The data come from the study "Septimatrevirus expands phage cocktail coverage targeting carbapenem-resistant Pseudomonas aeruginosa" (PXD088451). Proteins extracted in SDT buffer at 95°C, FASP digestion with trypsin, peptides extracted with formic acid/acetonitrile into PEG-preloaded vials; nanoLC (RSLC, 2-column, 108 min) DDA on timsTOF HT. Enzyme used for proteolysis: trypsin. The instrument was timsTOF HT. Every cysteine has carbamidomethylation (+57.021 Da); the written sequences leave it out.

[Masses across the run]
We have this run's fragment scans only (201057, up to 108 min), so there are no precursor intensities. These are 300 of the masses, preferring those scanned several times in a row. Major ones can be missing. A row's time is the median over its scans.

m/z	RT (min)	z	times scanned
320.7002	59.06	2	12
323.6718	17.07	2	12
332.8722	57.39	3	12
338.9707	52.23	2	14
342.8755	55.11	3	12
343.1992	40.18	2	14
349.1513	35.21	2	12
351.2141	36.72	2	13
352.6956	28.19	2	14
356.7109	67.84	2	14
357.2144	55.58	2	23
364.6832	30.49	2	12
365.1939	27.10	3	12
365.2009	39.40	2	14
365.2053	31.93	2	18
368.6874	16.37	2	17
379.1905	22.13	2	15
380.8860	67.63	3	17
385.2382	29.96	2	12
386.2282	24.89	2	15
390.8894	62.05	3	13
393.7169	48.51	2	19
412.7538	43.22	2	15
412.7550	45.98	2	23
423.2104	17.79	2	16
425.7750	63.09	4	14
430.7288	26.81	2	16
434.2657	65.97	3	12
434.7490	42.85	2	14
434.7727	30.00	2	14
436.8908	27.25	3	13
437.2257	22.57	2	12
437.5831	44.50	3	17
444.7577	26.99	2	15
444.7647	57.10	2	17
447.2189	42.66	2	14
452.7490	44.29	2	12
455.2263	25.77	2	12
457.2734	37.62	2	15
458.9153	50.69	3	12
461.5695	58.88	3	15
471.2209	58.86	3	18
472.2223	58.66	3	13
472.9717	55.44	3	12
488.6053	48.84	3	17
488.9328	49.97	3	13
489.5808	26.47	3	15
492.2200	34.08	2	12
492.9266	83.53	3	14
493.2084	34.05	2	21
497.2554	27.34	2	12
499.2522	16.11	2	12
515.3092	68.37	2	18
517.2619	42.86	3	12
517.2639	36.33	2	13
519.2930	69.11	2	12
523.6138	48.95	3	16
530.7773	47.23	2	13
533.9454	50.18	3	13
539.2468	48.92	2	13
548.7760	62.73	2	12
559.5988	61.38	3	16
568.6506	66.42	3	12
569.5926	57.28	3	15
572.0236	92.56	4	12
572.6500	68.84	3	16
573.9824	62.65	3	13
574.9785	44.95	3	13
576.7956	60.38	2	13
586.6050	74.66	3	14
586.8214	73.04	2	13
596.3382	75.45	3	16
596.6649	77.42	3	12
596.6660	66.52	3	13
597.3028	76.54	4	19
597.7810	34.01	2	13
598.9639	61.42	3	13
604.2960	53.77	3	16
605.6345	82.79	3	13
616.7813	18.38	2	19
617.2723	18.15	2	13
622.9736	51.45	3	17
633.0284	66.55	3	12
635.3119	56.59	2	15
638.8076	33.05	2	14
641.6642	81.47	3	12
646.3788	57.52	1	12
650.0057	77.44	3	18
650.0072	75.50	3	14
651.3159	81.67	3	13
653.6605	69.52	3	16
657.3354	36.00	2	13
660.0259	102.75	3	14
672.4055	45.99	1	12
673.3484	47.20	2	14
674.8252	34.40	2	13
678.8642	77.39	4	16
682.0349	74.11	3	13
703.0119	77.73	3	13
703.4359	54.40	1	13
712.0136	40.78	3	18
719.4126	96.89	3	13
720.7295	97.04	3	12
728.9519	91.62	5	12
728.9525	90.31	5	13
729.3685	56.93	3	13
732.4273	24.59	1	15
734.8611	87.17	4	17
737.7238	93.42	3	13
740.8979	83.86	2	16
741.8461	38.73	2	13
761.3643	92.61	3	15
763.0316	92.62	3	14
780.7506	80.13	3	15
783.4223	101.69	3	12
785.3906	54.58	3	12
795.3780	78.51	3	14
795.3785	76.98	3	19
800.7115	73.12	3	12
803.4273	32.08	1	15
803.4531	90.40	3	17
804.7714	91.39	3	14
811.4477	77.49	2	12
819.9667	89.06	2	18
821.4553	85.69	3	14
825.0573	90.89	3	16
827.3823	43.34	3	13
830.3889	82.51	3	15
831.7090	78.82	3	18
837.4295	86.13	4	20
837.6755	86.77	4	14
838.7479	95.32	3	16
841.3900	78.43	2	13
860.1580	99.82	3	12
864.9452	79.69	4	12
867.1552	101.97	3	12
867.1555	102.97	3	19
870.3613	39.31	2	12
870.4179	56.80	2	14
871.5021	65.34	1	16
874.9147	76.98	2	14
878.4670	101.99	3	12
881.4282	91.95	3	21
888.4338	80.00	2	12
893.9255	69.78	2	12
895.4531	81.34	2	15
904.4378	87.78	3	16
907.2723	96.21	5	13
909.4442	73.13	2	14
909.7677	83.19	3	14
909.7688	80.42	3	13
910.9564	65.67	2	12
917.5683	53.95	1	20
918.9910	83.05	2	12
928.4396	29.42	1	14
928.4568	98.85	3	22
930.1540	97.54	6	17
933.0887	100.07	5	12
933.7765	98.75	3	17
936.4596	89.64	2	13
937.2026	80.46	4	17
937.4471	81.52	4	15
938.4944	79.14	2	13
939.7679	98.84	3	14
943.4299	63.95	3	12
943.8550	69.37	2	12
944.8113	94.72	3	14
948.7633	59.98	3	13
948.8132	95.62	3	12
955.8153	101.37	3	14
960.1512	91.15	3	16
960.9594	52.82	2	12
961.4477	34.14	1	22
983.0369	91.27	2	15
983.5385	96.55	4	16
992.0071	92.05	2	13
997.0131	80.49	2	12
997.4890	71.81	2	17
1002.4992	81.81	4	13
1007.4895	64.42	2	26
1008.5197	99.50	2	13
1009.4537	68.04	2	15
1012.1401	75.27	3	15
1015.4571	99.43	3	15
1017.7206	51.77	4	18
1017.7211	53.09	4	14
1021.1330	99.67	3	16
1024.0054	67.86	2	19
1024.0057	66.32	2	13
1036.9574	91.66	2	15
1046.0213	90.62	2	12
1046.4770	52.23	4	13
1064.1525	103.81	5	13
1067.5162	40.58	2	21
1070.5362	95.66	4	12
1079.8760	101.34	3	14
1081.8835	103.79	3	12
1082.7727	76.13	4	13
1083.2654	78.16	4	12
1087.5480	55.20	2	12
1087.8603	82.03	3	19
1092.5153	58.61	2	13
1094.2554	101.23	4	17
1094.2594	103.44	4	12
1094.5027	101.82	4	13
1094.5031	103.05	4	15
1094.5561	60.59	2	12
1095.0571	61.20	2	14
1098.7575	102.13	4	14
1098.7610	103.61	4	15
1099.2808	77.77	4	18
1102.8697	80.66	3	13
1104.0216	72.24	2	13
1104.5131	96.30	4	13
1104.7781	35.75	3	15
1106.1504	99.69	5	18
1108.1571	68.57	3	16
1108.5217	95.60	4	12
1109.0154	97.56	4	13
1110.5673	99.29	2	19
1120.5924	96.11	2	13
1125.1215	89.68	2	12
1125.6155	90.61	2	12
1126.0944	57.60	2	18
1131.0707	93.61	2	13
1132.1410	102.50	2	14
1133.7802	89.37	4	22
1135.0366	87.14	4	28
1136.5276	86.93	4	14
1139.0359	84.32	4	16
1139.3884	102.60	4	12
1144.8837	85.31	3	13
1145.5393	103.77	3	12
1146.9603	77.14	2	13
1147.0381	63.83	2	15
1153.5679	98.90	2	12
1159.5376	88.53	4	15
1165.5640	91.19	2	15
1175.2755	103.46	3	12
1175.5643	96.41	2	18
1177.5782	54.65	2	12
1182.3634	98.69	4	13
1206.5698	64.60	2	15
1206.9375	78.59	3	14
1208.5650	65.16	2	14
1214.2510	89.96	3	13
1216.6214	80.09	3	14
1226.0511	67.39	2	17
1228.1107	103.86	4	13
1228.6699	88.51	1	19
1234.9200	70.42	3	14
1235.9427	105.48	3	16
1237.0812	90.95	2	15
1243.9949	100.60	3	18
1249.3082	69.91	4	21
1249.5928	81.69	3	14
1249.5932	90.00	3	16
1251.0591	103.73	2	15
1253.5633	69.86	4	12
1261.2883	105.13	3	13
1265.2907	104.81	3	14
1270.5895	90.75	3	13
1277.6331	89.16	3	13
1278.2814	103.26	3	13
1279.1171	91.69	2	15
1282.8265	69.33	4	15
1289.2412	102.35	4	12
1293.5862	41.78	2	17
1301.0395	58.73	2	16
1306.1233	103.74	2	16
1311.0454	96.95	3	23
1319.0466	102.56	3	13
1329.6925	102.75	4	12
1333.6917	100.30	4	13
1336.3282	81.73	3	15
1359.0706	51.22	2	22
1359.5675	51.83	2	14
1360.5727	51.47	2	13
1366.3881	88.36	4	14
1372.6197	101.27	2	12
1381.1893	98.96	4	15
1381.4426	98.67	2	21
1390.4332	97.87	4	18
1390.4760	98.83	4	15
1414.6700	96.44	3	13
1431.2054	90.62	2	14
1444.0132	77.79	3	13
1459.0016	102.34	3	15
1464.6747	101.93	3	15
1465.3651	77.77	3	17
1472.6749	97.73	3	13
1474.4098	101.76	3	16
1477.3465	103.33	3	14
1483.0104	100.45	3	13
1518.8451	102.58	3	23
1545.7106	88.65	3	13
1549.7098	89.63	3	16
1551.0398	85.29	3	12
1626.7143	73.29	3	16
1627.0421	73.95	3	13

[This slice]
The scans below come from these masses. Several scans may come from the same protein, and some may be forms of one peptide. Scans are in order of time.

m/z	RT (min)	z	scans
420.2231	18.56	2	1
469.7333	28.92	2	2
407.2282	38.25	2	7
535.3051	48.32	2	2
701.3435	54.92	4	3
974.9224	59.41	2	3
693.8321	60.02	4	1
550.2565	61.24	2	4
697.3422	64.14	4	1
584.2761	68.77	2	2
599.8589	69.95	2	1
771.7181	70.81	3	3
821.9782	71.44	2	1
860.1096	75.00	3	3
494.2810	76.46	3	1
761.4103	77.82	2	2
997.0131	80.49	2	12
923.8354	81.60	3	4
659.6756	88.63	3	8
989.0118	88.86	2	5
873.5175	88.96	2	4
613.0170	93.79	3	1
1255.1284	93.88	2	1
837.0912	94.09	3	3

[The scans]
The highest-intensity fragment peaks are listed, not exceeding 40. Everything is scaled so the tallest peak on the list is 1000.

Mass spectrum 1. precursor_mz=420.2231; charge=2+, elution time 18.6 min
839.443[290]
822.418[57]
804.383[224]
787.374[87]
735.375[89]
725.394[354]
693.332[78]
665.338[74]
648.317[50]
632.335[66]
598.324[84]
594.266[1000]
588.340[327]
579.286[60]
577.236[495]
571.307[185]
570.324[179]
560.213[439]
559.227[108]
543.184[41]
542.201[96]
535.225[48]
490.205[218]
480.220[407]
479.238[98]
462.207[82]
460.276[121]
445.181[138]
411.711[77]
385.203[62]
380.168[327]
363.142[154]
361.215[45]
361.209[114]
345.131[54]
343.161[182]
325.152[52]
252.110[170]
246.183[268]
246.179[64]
Peptide call: NHQVDVK, probability 99%
Fragment assignments: 246.183 -> y(2), 361.209 -> y(3), 460.276 -> y(4), 588.340 -> y(5), 725.394 -> y(6), 252.110 -> b(2), 380.168 -> b(3), 479.238 -> b(4), 594.266 -> b(5), 693.332 -> b(6), 570.324 -> y(5)-H2O, 571.307 -> y(5)-NH3, 363.142 -> b(3)-NH3, 462.207 -> b(4)-NH3, 577.236 -> b(5)-NH3, 665.338 -> a(6), 411.711 -> parent-NH3++, 839.443 -> parent, 343.161 -> internal QVD, 480.220 -> internal HQVD

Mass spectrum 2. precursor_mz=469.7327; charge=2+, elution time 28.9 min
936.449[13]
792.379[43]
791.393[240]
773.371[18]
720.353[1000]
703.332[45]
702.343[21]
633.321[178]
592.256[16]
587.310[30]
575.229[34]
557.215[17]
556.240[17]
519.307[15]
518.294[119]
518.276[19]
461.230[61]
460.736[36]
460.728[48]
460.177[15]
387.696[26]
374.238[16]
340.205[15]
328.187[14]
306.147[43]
Peptide call: FASN(+0.98)GSLNK, probability 99%
Fragment assignments: 374.238 -> y(3), 518.294 -> y(5), 633.321 -> y(6), 720.353 -> y(7), 791.393 -> y(8), 306.147 -> b(3), 702.343 -> y(7)-H2O, 703.332 -> y(7)-NH3, 773.371 -> y(8)-H2O, 460.177 -> b(5)-H2O, 460.728 -> parent-H2O++

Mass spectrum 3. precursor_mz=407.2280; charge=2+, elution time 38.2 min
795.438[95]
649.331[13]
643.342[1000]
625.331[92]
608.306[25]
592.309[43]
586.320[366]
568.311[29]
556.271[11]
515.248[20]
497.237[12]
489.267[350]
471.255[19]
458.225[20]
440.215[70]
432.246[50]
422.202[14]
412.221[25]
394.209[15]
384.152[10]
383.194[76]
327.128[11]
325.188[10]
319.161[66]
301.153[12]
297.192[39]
Peptide call: GLGPGLDGK, probability 99%
Fragment assignments: 319.161 -> y(3), 432.246 -> y(4), 489.267 -> y(5), 586.320 -> y(6), 643.342 -> y(7), 325.188 -> b(4), 301.153 -> y(3)-H2O, 471.255 -> y(5)-H2O, 568.311 -> y(6)-H2O, 625.331 -> y(7)-H2O, 592.309 -> b(7)-H2O, 649.331 -> b(8)-H2O, 297.192 -> a(4), 383.194 -> internal PGLD, 440.215 -> internal PGLDG

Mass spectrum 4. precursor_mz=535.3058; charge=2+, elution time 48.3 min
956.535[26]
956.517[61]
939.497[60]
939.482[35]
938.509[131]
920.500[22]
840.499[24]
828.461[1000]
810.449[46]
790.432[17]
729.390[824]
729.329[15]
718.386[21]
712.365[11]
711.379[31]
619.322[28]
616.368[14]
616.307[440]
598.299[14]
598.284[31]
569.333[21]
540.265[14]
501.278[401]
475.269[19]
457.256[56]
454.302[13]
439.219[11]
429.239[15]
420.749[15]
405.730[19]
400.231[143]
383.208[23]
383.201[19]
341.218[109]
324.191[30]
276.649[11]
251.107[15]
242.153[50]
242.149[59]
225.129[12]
Peptide call: LQVLDTPAGR, probability 99%
Fragment assignments: 400.231 -> y(4), 501.278 -> y(5), 616.307 -> y(6), 729.390 -> y(7), 828.461 -> y(8), 956.517 -> y(9), 242.149 -> b(2), 341.218 -> b(3), 454.302 -> b(4), 569.333 -> b(5), 383.201 -> y(4)-NH3, 598.299 -> y(6)-H2O, 711.379 -> y(7)-H2O, 712.365 -> y(7)-NH3, 810.449 -> y(8)-H2O, 405.730 -> y(8)-H2O++, 938.509 -> y(9)-H2O, 939.482 -> y(9)-NH3, 324.191 -> b(3)-NH3

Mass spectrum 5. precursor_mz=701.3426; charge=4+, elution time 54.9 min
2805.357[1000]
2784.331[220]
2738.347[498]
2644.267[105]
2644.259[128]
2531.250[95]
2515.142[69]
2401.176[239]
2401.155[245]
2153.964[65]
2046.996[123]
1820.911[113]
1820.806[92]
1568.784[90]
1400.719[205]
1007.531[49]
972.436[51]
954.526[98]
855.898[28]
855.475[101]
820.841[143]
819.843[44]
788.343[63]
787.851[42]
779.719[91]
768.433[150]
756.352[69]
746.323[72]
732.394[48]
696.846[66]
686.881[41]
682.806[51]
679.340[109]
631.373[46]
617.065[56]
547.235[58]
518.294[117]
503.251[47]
Peptide call: SADKPEQPEHDQEM(+15.99)PLVSHLTELR, probability 99%
Fragment assignments: 518.294 -> y(4), 631.373 -> y(5), 768.433 -> y(6), 855.475 -> y(7), 954.526 -> y(8), 1568.784 -> y(13), 1820.911 -> y(15), 2046.996 -> y(17), 2401.155 -> y(20), 2644.267 -> y(22), 756.352 -> b(7), 746.323 -> b(13)++, 819.843 -> b(14)++, 2515.142 -> b(22), 2153.964 -> b(19)-H2O, 696.846 -> parent-H2O++++

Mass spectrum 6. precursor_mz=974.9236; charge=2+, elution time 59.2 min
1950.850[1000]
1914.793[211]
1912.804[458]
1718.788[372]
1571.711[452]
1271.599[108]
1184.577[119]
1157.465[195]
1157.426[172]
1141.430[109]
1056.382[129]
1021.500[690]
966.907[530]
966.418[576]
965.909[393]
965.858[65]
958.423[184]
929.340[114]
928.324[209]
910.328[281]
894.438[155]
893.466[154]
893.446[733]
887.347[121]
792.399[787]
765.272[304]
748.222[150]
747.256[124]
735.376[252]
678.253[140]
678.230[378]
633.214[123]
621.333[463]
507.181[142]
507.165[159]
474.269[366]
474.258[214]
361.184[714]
Peptide call: DDFEGNSYQTGNFIEGR, probability 99%
Fragment assignments: 361.184 -> y(3), 474.269 -> y(4), 621.333 -> y(5), 735.376 -> y(6), 792.399 -> y(7), 893.446 -> y(8), 1021.500 -> y(9), 1184.577 -> y(10), 1271.599 -> y(11), 1571.711 -> y(14), 1718.788 -> y(15), 507.165 -> b(4), 678.230 -> b(6), 765.272 -> b(7), 928.324 -> b(8), 1056.382 -> b(9), 1157.426 -> b(10), 747.256 -> b(7)-H2O, 910.328 -> b(8)-H2O, 965.909 -> parent-H2O++, 966.418 -> parent-NH3++

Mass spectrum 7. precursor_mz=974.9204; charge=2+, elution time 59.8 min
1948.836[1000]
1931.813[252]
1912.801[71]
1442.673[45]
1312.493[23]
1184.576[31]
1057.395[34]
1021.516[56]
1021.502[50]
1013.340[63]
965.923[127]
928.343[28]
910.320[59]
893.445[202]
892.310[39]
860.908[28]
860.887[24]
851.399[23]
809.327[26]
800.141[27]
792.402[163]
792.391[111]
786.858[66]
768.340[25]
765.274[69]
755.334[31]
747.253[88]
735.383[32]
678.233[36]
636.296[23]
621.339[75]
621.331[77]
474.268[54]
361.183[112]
The same precursor as scan 6. The peaks in common include scan 6's y(3), y(4), y(5), y(6), y(7), y(8), y(9) and y(10).
Peptide call: DDFEGNSYQTGNFIEGR, probability 99%
Fragment assignments: 361.183 -> y(3), 474.268 -> y(4), 621.339 -> y(5), 735.383 -> y(6), 792.402 -> y(7), 893.445 -> y(8), 1021.502 -> y(9), 1184.576 -> y(10), 636.296 -> y(11)++, 1442.673 -> y(13), 678.233 -> b(6), 765.274 -> b(7), 928.343 -> b(8), 747.253 -> b(7)-H2O, 910.320 -> b(8)-H2O, 965.923 -> parent-H2O++, 1948.836 -> parent

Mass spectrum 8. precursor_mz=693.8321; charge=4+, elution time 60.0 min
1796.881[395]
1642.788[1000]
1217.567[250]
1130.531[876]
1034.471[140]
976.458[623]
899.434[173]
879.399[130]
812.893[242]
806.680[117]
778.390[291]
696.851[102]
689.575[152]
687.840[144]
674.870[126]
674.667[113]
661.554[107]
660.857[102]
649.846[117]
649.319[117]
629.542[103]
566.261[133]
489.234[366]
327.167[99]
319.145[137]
Peptide call: LKPSVAWSHDVDGYSPGPGANFEEGR, probability 90%
Fragment assignments: 319.145 -> y(5)++, 879.399 -> y(8), 976.458 -> y(9), 1130.531 -> y(11), 1217.567 -> y(12), 696.851 -> b(13)++, 778.390 -> b(14)++, 1642.788 -> b(15), 1796.881 -> b(17), 674.667 -> b(20)+++, 687.840 -> b(13)-H2O++, 812.893 -> b(15)-H2O++, 689.575 -> parent-NH3++++

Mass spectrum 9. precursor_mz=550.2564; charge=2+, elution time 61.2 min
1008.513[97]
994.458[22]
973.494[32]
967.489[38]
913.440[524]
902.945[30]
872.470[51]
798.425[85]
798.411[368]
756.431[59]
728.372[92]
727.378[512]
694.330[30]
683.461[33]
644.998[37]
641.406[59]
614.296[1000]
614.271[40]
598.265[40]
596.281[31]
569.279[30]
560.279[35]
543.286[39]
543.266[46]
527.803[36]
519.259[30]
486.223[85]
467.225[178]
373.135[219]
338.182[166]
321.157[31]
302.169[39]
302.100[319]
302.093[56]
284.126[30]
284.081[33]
Peptide call: DADALFEYR, probability 99%
Fragment assignments: 338.182 -> y(2), 467.225 -> y(3), 614.296 -> y(4), 727.378 -> y(5), 798.411 -> y(6), 913.440 -> y(7), 302.100 -> b(3), 373.135 -> b(4), 486.223 -> b(5), 321.157 -> y(2)-NH3, 596.281 -> y(4)-H2O

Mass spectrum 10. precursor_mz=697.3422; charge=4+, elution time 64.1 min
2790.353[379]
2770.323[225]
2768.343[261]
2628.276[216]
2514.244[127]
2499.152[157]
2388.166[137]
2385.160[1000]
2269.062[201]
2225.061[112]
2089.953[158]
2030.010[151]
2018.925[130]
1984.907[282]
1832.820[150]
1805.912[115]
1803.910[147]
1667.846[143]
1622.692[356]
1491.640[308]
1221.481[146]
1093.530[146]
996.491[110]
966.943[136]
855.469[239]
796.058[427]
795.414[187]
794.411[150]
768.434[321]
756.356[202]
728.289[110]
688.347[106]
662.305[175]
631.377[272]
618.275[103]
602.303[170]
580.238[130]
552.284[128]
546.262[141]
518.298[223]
Compared with scan 5, the neutral mass is about 16.00 Da lighter. Shared peaks include scan 5's b(7), y(4), y(5), y(6) and y(7). Moved by the same mass: that scan's b(22) to 2499.152, y(20) to 2385.160, y(22) to 2628.276.
Peptide call: SADKPEQPEHDQEMPLVSHLTELR, probability 99%
Fragment assignments: 518.298 -> y(4), 631.377 -> y(5), 768.434 -> y(6), 855.469 -> y(7), 1667.846 -> y(14), 602.303 -> y(15)+++, 2385.160 -> y(20), 2628.276 -> y(22), 756.356 -> b(7), 1491.640 -> b(13), 1622.692 -> b(14), 1832.820 -> b(16), 2018.925 -> b(18), 2269.062 -> b(20), 2499.152 -> b(22)

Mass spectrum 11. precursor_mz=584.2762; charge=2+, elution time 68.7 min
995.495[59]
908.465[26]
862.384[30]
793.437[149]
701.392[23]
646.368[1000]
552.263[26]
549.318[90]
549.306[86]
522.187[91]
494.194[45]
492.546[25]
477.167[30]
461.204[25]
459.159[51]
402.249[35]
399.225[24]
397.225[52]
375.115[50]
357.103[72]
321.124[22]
Peptide call: GDSDFPFLNR, probability 99%
Fragment assignments: 402.249 -> y(3), 549.318 -> y(4), 646.368 -> y(5), 793.437 -> y(6), 397.225 -> y(6)++, 908.465 -> y(7), 995.495 -> y(8), 375.115 -> b(4), 522.187 -> b(5), 357.103 -> b(4)-H2O

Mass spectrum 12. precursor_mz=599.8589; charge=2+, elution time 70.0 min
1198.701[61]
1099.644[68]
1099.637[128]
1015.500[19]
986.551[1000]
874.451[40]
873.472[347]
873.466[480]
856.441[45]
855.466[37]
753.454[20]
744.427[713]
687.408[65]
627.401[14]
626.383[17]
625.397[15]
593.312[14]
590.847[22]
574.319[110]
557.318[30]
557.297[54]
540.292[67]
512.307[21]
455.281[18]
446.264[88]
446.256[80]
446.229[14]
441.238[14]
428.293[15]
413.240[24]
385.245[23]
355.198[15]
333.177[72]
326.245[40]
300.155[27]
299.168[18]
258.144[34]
Peptide call: VLLEGLQLGEK, probability 99%
Fragment assignments: 333.177 -> y(3), 446.264 -> y(4), 574.319 -> y(5), 687.408 -> y(6), 744.427 -> y(7), 873.466 -> y(8), 986.551 -> y(9), 1099.637 -> y(10), 326.245 -> b(3), 455.281 -> b(4), 512.307 -> b(5), 625.397 -> b(6), 753.454 -> b(7), 258.144 -> y(2)-H2O, 557.297 -> y(5)-NH3, 855.466 -> y(8)-H2O, 856.441 -> y(8)-NH3, 590.847 -> parent-H2O++, 1198.701 -> parent, 300.155 -> internal LEG, 413.240 -> internal LLEG

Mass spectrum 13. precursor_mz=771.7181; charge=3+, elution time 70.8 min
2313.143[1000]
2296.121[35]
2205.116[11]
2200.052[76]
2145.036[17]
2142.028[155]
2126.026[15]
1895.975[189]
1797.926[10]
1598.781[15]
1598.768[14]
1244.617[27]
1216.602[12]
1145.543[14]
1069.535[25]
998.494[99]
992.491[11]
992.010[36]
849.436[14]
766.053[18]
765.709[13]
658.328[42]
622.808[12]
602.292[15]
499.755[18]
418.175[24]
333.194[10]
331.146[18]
Peptide call: LGCSPTFRPEVAPADLGPDWK, probability 99%
Fragment assignments: 333.194 -> y(2), 602.292 -> y(5), 998.494 -> y(9), 499.755 -> y(9)++, 1069.535 -> y(10), 849.436 -> y(15)++, 1895.975 -> y(17), 992.010 -> y(18)++, 2200.052 -> y(20), 331.146 -> b(3), 418.175 -> b(4), 1145.543 -> b(10), 1244.617 -> b(11), 622.808 -> b(11)++, 658.328 -> b(12)++, 1598.768 -> b(15), 2126.026 -> y(19)-NH3, 765.709 -> parent-H2O+++, 766.053 -> parent-NH3+++, 2313.143 -> parent

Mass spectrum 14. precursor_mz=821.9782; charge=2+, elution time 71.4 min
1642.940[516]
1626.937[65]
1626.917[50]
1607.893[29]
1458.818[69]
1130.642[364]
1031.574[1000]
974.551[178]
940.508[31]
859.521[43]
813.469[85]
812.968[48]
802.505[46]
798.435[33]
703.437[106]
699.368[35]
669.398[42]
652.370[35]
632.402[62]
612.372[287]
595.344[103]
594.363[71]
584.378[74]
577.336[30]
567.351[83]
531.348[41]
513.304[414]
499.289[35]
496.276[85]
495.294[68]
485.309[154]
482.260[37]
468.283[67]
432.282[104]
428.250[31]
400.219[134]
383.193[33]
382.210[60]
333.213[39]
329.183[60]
Peptide call: ALTNLVGN(+0.98)GVATVVVSK, probability 99%
Fragment assignments: 333.213 -> y(3), 432.282 -> y(4), 531.348 -> y(5), 632.402 -> y(6), 703.437 -> y(7), 802.505 -> y(8), 859.521 -> y(9), 974.551 -> y(10), 1031.574 -> y(11), 1130.642 -> y(12), 1458.818 -> y(15), 400.219 -> b(4), 513.304 -> b(5), 612.372 -> b(6), 669.398 -> b(7), 940.508 -> b(10), 382.210 -> b(4)-H2O, 383.193 -> b(4)-NH3, 495.294 -> b(5)-H2O, 496.276 -> b(5)-NH3, 594.363 -> b(6)-H2O, 595.344 -> b(6)-NH3, 652.370 -> b(7)-NH3, 485.309 -> a(5), 584.378 -> a(6), 812.968 -> parent-H2O++, 1642.940 -> parent, 329.183 -> internal LTN, 428.250 -> internal TNLV, 813.469 -> parent-H2O++ 13C

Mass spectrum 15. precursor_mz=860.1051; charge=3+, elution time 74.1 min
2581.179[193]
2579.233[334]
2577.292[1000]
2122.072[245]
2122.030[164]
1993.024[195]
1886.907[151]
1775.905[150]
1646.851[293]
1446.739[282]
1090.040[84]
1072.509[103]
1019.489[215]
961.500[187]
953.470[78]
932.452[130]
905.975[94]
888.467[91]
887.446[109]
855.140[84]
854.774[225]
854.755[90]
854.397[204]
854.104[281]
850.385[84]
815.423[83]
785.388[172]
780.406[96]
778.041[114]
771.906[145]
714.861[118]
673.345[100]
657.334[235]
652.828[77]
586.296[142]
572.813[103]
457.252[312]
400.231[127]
Peptide call: SYSLLKPEQPMATLSFQAEGPQR, probability 99%
Fragment assignments: 400.231 -> y(3), 457.252 -> y(4), 586.296 -> y(5), 657.334 -> y(6), 785.388 -> y(7), 932.452 -> y(8), 1019.489 -> y(9), 652.828 -> y(12)++, 1886.907 -> y(17), 673.345 -> b(12)++, 1446.739 -> b(13), 780.406 -> b(14)++, 1646.851 -> b(15), 961.500 -> b(17)++, 1993.024 -> b(18), 2122.072 -> b(19), 1090.040 -> b(20)++, 714.861 -> b(13)-H2O++, 771.906 -> b(14)-NH3++, 815.423 -> b(15)-NH3++, 1775.905 -> b(16)-H2O, 888.467 -> b(16)-H2O++, 854.104 -> parent-H2O+++

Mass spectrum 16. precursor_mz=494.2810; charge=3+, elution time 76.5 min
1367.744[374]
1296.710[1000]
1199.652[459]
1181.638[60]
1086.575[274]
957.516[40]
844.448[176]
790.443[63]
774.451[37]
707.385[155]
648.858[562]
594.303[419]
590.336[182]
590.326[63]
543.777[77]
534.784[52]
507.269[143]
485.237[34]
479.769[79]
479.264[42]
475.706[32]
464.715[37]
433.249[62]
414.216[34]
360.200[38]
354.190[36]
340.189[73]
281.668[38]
Peptide call: LAPLELHLSFGQR, probability 99%
Fragment assignments: 360.200 -> y(3), 507.269 -> y(4), 594.303 -> y(5), 707.385 -> y(6), 354.190 -> y(6)++, 844.448 -> y(7), 957.516 -> y(8), 479.264 -> y(8)++, 1086.575 -> y(9), 1199.652 -> y(10), 1296.710 -> y(11), 648.858 -> y(11)++, 1367.744 -> y(12), 774.451 -> b(7), 414.216 -> y(7)-NH3++, 534.784 -> y(9)-H2O++, 1181.638 -> y(10)-H2O, 340.189 -> internal PLE

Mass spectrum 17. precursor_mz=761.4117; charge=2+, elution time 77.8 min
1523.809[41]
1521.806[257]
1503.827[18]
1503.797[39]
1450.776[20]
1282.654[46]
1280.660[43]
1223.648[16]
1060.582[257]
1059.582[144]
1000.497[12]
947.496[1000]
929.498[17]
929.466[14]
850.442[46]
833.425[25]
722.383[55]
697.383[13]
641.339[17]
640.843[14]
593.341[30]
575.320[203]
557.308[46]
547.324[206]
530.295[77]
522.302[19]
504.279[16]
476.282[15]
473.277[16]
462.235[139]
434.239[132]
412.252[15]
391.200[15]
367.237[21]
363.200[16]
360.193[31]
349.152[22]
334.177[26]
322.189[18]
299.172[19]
Peptide call: AGIGYLPQEASIFR, probability 99%
Fragment assignments: 322.189 -> y(2), 522.302 -> y(4), 593.341 -> y(5), 722.383 -> y(6), 850.442 -> y(7), 947.496 -> y(8), 1060.582 -> y(9), 1223.648 -> y(10), 1280.660 -> y(11), 640.843 -> y(11)++, 697.383 -> y(12)++, 1450.776 -> y(13), 299.172 -> b(4), 462.235 -> b(5), 575.320 -> b(6), 929.466 -> b(9), 1000.497 -> b(10), 833.425 -> y(7)-NH3, 929.498 -> y(8)-H2O, 557.308 -> b(6)-H2O, 434.239 -> a(5), 547.324 -> a(6), 1521.806 -> parent, 334.177 -> internal IGY, 391.200 -> internal GIGY, 641.339 -> y(11)++ 13C

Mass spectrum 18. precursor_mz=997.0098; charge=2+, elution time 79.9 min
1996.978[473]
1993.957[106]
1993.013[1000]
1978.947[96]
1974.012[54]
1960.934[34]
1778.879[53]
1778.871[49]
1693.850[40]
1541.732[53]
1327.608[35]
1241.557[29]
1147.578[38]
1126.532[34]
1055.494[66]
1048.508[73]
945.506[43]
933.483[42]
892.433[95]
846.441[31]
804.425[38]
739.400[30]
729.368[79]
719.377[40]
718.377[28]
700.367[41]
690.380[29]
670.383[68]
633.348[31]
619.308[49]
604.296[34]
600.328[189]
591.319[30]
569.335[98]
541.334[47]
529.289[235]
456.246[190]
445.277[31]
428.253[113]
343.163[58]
Peptide call: TLSGM(+15.99)IVGAVDGAATGMAIGGK, probability 90%
Fragment assignments: 445.277 -> y(5), 933.483 -> y(11), 1048.508 -> y(12), 1147.578 -> y(13), 1778.879 -> y(20), 619.308 -> b(6), 718.377 -> b(7), 846.441 -> b(9), 945.506 -> b(10), 428.253 -> y(5)-NH3, 700.367 -> b(7)-H2O, 591.319 -> a(6), 690.380 -> a(7), 1993.013 -> parent

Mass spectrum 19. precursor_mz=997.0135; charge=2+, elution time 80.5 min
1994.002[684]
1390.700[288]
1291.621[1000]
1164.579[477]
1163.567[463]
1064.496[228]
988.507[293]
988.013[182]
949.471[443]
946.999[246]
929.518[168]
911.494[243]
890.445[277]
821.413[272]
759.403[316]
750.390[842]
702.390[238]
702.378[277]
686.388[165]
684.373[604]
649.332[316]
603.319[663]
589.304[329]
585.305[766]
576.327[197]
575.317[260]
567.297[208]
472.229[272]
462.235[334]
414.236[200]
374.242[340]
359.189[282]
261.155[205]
Peptide call: TLSGMIVGAVDGAATGM(+15.99)AIGGK, probability 99%
Fragment assignments: 261.155 -> y(3), 374.242 -> y(4), 649.332 -> y(7), 750.390 -> y(8), 821.413 -> y(9), 949.471 -> y(11), 1064.496 -> y(12), 1163.567 -> y(13), 1291.621 -> y(15), 1390.700 -> y(16), 359.189 -> b(4), 603.319 -> b(6), 702.390 -> b(7), 759.403 -> b(8), 929.518 -> b(10), 472.229 -> b(5)-H2O, 585.305 -> b(6)-H2O, 684.373 -> b(7)-H2O, 911.494 -> b(10)-H2O, 575.317 -> a(6), 988.013 -> parent-H2O++, 988.507 -> parent-NH3++, 1164.579 -> y(13) 13C

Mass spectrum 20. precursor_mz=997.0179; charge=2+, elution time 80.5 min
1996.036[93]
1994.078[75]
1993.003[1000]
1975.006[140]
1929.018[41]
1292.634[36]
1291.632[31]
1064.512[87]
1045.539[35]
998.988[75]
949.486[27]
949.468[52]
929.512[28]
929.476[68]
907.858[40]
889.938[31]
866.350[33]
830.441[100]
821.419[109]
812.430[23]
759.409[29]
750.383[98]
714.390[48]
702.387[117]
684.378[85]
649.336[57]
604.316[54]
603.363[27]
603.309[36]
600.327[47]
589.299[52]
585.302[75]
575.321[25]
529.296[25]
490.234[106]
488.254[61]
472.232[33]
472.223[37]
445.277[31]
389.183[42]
The same precursor as scan 19 and at about the same time. Shared peaks include that scan's b(8), b(10), y(7), y(8), y(9), y(11), y(12) and y(15).
Peptide call: TLSGMIVGAVDGAATGM(+15.99)AIGGK, probability 99%
Fragment assignments: 445.277 -> y(5), 649.336 -> y(7), 750.383 -> y(8), 821.419 -> y(9), 949.486 -> y(11), 1064.512 -> y(12), 1291.632 -> y(15), 889.938 -> y(20)++, 490.234 -> b(5), 702.387 -> b(7), 759.409 -> b(8), 830.441 -> b(9), 929.512 -> b(10), 472.223 -> b(5)-H2O, 585.302 -> b(6)-H2O, 684.378 -> b(7)-H2O, 812.430 -> b(9)-H2O, 1993.003 -> parent, 389.183 -> internal LSGM, 1292.634 -> y(15) 13C

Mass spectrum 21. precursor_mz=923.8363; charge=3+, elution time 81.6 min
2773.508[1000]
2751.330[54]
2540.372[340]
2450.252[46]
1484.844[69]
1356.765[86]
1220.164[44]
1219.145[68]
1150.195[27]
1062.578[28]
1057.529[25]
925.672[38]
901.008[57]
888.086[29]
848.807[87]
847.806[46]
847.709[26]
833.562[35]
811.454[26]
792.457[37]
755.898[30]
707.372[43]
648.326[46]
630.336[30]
Peptide call: LDPYRPLDSEVKPVTIQAVSLDWK, probability 90%
Fragment assignments: 648.326 -> y(5), 1356.765 -> y(12), 1484.844 -> y(13), 792.457 -> y(14)++, 1057.529 -> b(9), 707.372 -> b(12)++, 755.898 -> b(13)++, 1219.145 -> b(22)++

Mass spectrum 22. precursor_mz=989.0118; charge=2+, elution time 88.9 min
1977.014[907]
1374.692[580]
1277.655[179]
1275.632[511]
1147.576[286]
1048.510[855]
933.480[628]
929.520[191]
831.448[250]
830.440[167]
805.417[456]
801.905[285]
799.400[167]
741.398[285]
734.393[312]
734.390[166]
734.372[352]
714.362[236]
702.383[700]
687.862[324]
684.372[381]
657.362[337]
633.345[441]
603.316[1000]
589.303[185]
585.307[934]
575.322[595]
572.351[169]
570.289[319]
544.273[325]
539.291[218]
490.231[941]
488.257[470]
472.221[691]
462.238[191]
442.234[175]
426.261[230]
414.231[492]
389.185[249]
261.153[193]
Against scan 18, the neutral mass is about 16.00 Da lighter. Shared peaks include that scan's y(11), y(12) and y(13). Shifted by that mass: scan 18's b(6) to 603.316, b(7) to 702.383, b(9) to 830.440, b(10) to 929.520.
Peptide call: TLSGMIVGAVDGAATGMAIGGK, probability 90%
Fragment assignments: 261.153 -> y(3), 633.345 -> y(7), 734.390 -> y(8), 805.417 -> y(9), 933.480 -> y(11), 1048.510 -> y(12), 1147.576 -> y(13), 1275.632 -> y(15), 1374.692 -> y(16), 687.862 -> y(16)++, 490.231 -> b(5), 603.316 -> b(6), 702.383 -> b(7), 830.440 -> b(9), 929.520 -> b(10), 472.221 -> b(5)-H2O, 585.307 -> b(6)-H2O, 684.372 -> b(7)-H2O, 741.398 -> b(8)-H2O, 462.238 -> a(5), 575.322 -> a(6), 1977.014 -> parent, 389.185 -> internal LSGM

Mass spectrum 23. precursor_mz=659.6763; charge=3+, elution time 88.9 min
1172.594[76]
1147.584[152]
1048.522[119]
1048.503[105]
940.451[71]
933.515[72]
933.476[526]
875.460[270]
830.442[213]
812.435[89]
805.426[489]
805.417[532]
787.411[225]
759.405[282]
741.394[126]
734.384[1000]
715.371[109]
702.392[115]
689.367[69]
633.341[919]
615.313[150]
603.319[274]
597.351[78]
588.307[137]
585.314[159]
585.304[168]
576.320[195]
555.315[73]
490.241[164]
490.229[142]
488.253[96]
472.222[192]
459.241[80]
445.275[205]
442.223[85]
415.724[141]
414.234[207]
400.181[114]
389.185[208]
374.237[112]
Same neutral mass as scan 22, in a different charge state and at about the same time. Shared peaks include scan 22's b(7), b(9), y(7), y(8), y(9), y(11), y(12) and y(13).
Peptide call: TLSGMIVGAVDGAATGMAIGGK, probability 99%
Fragment assignments: 374.237 -> y(4), 445.275 -> y(5), 576.320 -> y(6), 633.341 -> y(7), 734.384 -> y(8), 805.426 -> y(9), 933.476 -> y(11), 1048.503 -> y(12), 1147.584 -> y(13), 490.229 -> b(5), 603.319 -> b(6), 702.392 -> b(7), 759.405 -> b(8), 830.442 -> b(9), 1172.594 -> b(13), 787.411 -> y(9)-H2O, 472.222 -> b(5)-H2O, 585.304 -> b(6)-H2O, 741.394 -> b(8)-H2O, 812.435 -> b(9)-H2O, 389.185 -> internal LSGM

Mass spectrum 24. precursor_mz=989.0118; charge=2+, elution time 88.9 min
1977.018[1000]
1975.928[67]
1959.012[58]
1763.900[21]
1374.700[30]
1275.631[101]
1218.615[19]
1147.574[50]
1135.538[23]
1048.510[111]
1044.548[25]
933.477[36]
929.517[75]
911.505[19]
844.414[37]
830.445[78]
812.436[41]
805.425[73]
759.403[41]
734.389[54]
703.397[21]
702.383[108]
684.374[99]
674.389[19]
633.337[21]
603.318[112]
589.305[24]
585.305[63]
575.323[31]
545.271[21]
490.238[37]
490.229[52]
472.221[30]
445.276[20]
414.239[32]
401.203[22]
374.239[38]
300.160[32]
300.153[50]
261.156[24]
Same precursor as scan 22 and at about the same time. The peaks in common include scan 22's y(7), y(8), y(9), y(11), y(12), y(13), y(15) and y(16).
Peptide call: TLSGMIVGAVDGAATGMAIGGK, probability 99%
Fragment assignments: 261.156 -> y(3), 374.239 -> y(4), 445.276 -> y(5), 633.337 -> y(7), 734.389 -> y(8), 805.425 -> y(9), 933.477 -> y(11), 1048.510 -> y(12), 1147.574 -> y(13), 1218.615 -> y(14), 1275.631 -> y(15), 1374.700 -> y(16), 490.229 -> b(5), 603.318 -> b(6), 702.383 -> b(7), 759.403 -> b(8), 830.445 -> b(9), 929.517 -> b(10), 1044.548 -> b(11), 472.221 -> b(5)-H2O, 585.305 -> b(6)-H2O, 684.374 -> b(7)-H2O, 812.436 -> b(9)-H2O, 911.505 -> b(10)-H2O, 575.323 -> a(6), 674.389 -> a(7), 1977.018 -> parent

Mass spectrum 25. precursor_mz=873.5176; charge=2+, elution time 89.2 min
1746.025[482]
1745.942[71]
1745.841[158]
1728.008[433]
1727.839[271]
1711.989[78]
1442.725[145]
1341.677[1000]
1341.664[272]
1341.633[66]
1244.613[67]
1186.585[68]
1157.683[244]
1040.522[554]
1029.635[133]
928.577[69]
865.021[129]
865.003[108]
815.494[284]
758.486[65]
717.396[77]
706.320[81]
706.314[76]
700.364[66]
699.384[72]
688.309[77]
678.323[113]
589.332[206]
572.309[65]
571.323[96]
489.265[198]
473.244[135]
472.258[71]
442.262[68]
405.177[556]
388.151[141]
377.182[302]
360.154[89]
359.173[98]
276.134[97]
Peptide call: TGILGFQSERLKQLR, probability 60%
Fragment assignments: 1029.635 -> y(8), 1157.683 -> y(9), 442.262 -> b(5), 589.332 -> b(6), 717.396 -> b(7), 571.323 -> b(6)-H2O, 699.384 -> b(7)-H2O, 700.364 -> b(7)-NH3, 865.003 -> parent-NH3++

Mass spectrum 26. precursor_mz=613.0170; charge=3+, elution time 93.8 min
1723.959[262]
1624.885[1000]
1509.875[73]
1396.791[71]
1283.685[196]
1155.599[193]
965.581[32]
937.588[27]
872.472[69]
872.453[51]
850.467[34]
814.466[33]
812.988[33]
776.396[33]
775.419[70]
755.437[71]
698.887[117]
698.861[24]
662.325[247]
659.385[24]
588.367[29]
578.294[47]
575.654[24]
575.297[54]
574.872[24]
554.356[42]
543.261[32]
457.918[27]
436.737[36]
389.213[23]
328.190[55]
Peptide call: IVDILKPWPISWVDR, probability 99%
Fragment assignments: 389.213 -> y(3), 575.297 -> y(4), 662.325 -> y(5), 775.419 -> y(6), 872.453 -> y(7), 436.737 -> y(7)++, 1155.599 -> y(9), 578.294 -> y(9)++, 1283.685 -> y(10), 1396.791 -> y(11), 698.887 -> y(11)++, 1509.875 -> y(12), 755.437 -> y(12)++, 1624.885 -> y(13), 1723.959 -> y(14), 328.190 -> b(3), 554.356 -> b(5), 965.581 -> b(8), 588.367 -> b(10)++, 937.588 -> a(8)

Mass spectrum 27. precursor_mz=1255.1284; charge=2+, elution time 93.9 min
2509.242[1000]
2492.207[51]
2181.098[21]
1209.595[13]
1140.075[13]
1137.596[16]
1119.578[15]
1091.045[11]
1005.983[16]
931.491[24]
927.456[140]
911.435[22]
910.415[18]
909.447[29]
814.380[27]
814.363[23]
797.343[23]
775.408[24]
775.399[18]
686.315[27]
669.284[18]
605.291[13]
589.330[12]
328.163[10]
Peptide call: TEVNNQQIPLYFMGVDALTAER, probability 90%
Fragment assignments: 589.330 -> y(5), 775.399 -> y(7), 931.491 -> y(9), 1209.595 -> y(11), 605.291 -> y(11)++, 1140.075 -> y(20)++, 686.315 -> b(6), 814.363 -> b(7), 927.456 -> b(8), 1137.596 -> b(10), 669.284 -> b(6)-NH3, 797.343 -> b(7)-NH3, 909.447 -> b(8)-H2O, 910.415 -> b(8)-NH3, 1119.578 -> b(10)-H2O, 2509.242 -> parent, 328.163 -> internal VNN

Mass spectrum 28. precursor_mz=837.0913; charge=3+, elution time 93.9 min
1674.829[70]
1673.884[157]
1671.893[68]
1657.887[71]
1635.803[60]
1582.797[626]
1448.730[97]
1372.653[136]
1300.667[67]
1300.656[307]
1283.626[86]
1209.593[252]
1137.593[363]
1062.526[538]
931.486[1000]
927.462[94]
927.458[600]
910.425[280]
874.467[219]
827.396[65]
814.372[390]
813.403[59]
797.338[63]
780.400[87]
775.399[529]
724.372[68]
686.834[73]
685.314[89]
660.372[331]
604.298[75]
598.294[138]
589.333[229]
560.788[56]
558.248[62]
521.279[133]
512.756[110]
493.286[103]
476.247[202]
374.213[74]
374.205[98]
Same neutral mass as scan 27, at another charge and at about the same time. Recurring here: that scan's b(7), b(8), b(10), y(5), y(7), y(9) and y(11).
Peptide call: TEVNNQQIPLYFMGVDALTAER, probability 99%
Fragment assignments: 476.247 -> y(4), 589.333 -> y(5), 660.372 -> y(6), 775.399 -> y(7), 874.467 -> y(8), 931.486 -> y(9), 1062.526 -> y(10), 1209.593 -> y(11), 1372.653 -> y(12), 686.834 -> y(12)++, 1582.797 -> y(14), 558.248 -> b(5), 814.372 -> b(7), 927.458 -> b(8), 1137.593 -> b(10), 1300.656 -> b(11), 1635.803 -> b(14), 797.338 -> b(7)-NH3, 910.425 -> b(8)-NH3, 1283.626 -> b(11)-NH3, 521.279 -> internal PLYF

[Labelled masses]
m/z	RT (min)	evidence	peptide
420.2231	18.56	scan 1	NHQVDVK
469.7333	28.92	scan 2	FASN(+0.98)GSLNK
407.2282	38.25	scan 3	GLGPGLDGK
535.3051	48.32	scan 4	LQVLDTPAGR
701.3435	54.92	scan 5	SADKPEQPEHDQEM(+15.99)PLVSHLTELR
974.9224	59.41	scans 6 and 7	DDFEGNSYQTGNFIEGR
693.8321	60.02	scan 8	LKPSVAWSHDVDGYSPGPGANFEEGR
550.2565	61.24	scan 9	DADALFEYR
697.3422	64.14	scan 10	SADKPEQPEHDQEMPLVSHLTELR
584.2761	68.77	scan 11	GDSDFPFLNR
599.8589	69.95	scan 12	VLLEGLQLGEK
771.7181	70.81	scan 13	LGCSPTFRPEVAPADLGPDWK
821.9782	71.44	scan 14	ALTNLVGN(+0.98)GVATVVVSK
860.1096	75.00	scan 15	SYSLLKPEQPMATLSFQAEGPQR
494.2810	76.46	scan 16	LAPLELHLSFGQR
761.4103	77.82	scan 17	AGIGYLPQEASIFR
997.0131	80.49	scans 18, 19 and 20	TLSGMIVGAVDGAATGM(+15.99)AIGGK
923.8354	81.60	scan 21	LDPYRPLDSEVKPVTIQAVSLDWK
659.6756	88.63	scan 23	TLSGMIVGAVDGAATGMAIGGK
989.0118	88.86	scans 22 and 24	TLSGMIVGAVDGAATGMAIGGK
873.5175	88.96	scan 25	TGILGFQSERLKQLR (uncertain)
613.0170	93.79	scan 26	IVDILKPWPISWVDR
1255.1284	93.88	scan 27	TEVNNQQIPLYFMGVDALTAER
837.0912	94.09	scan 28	TEVNNQQIPLYFMGVDALTAER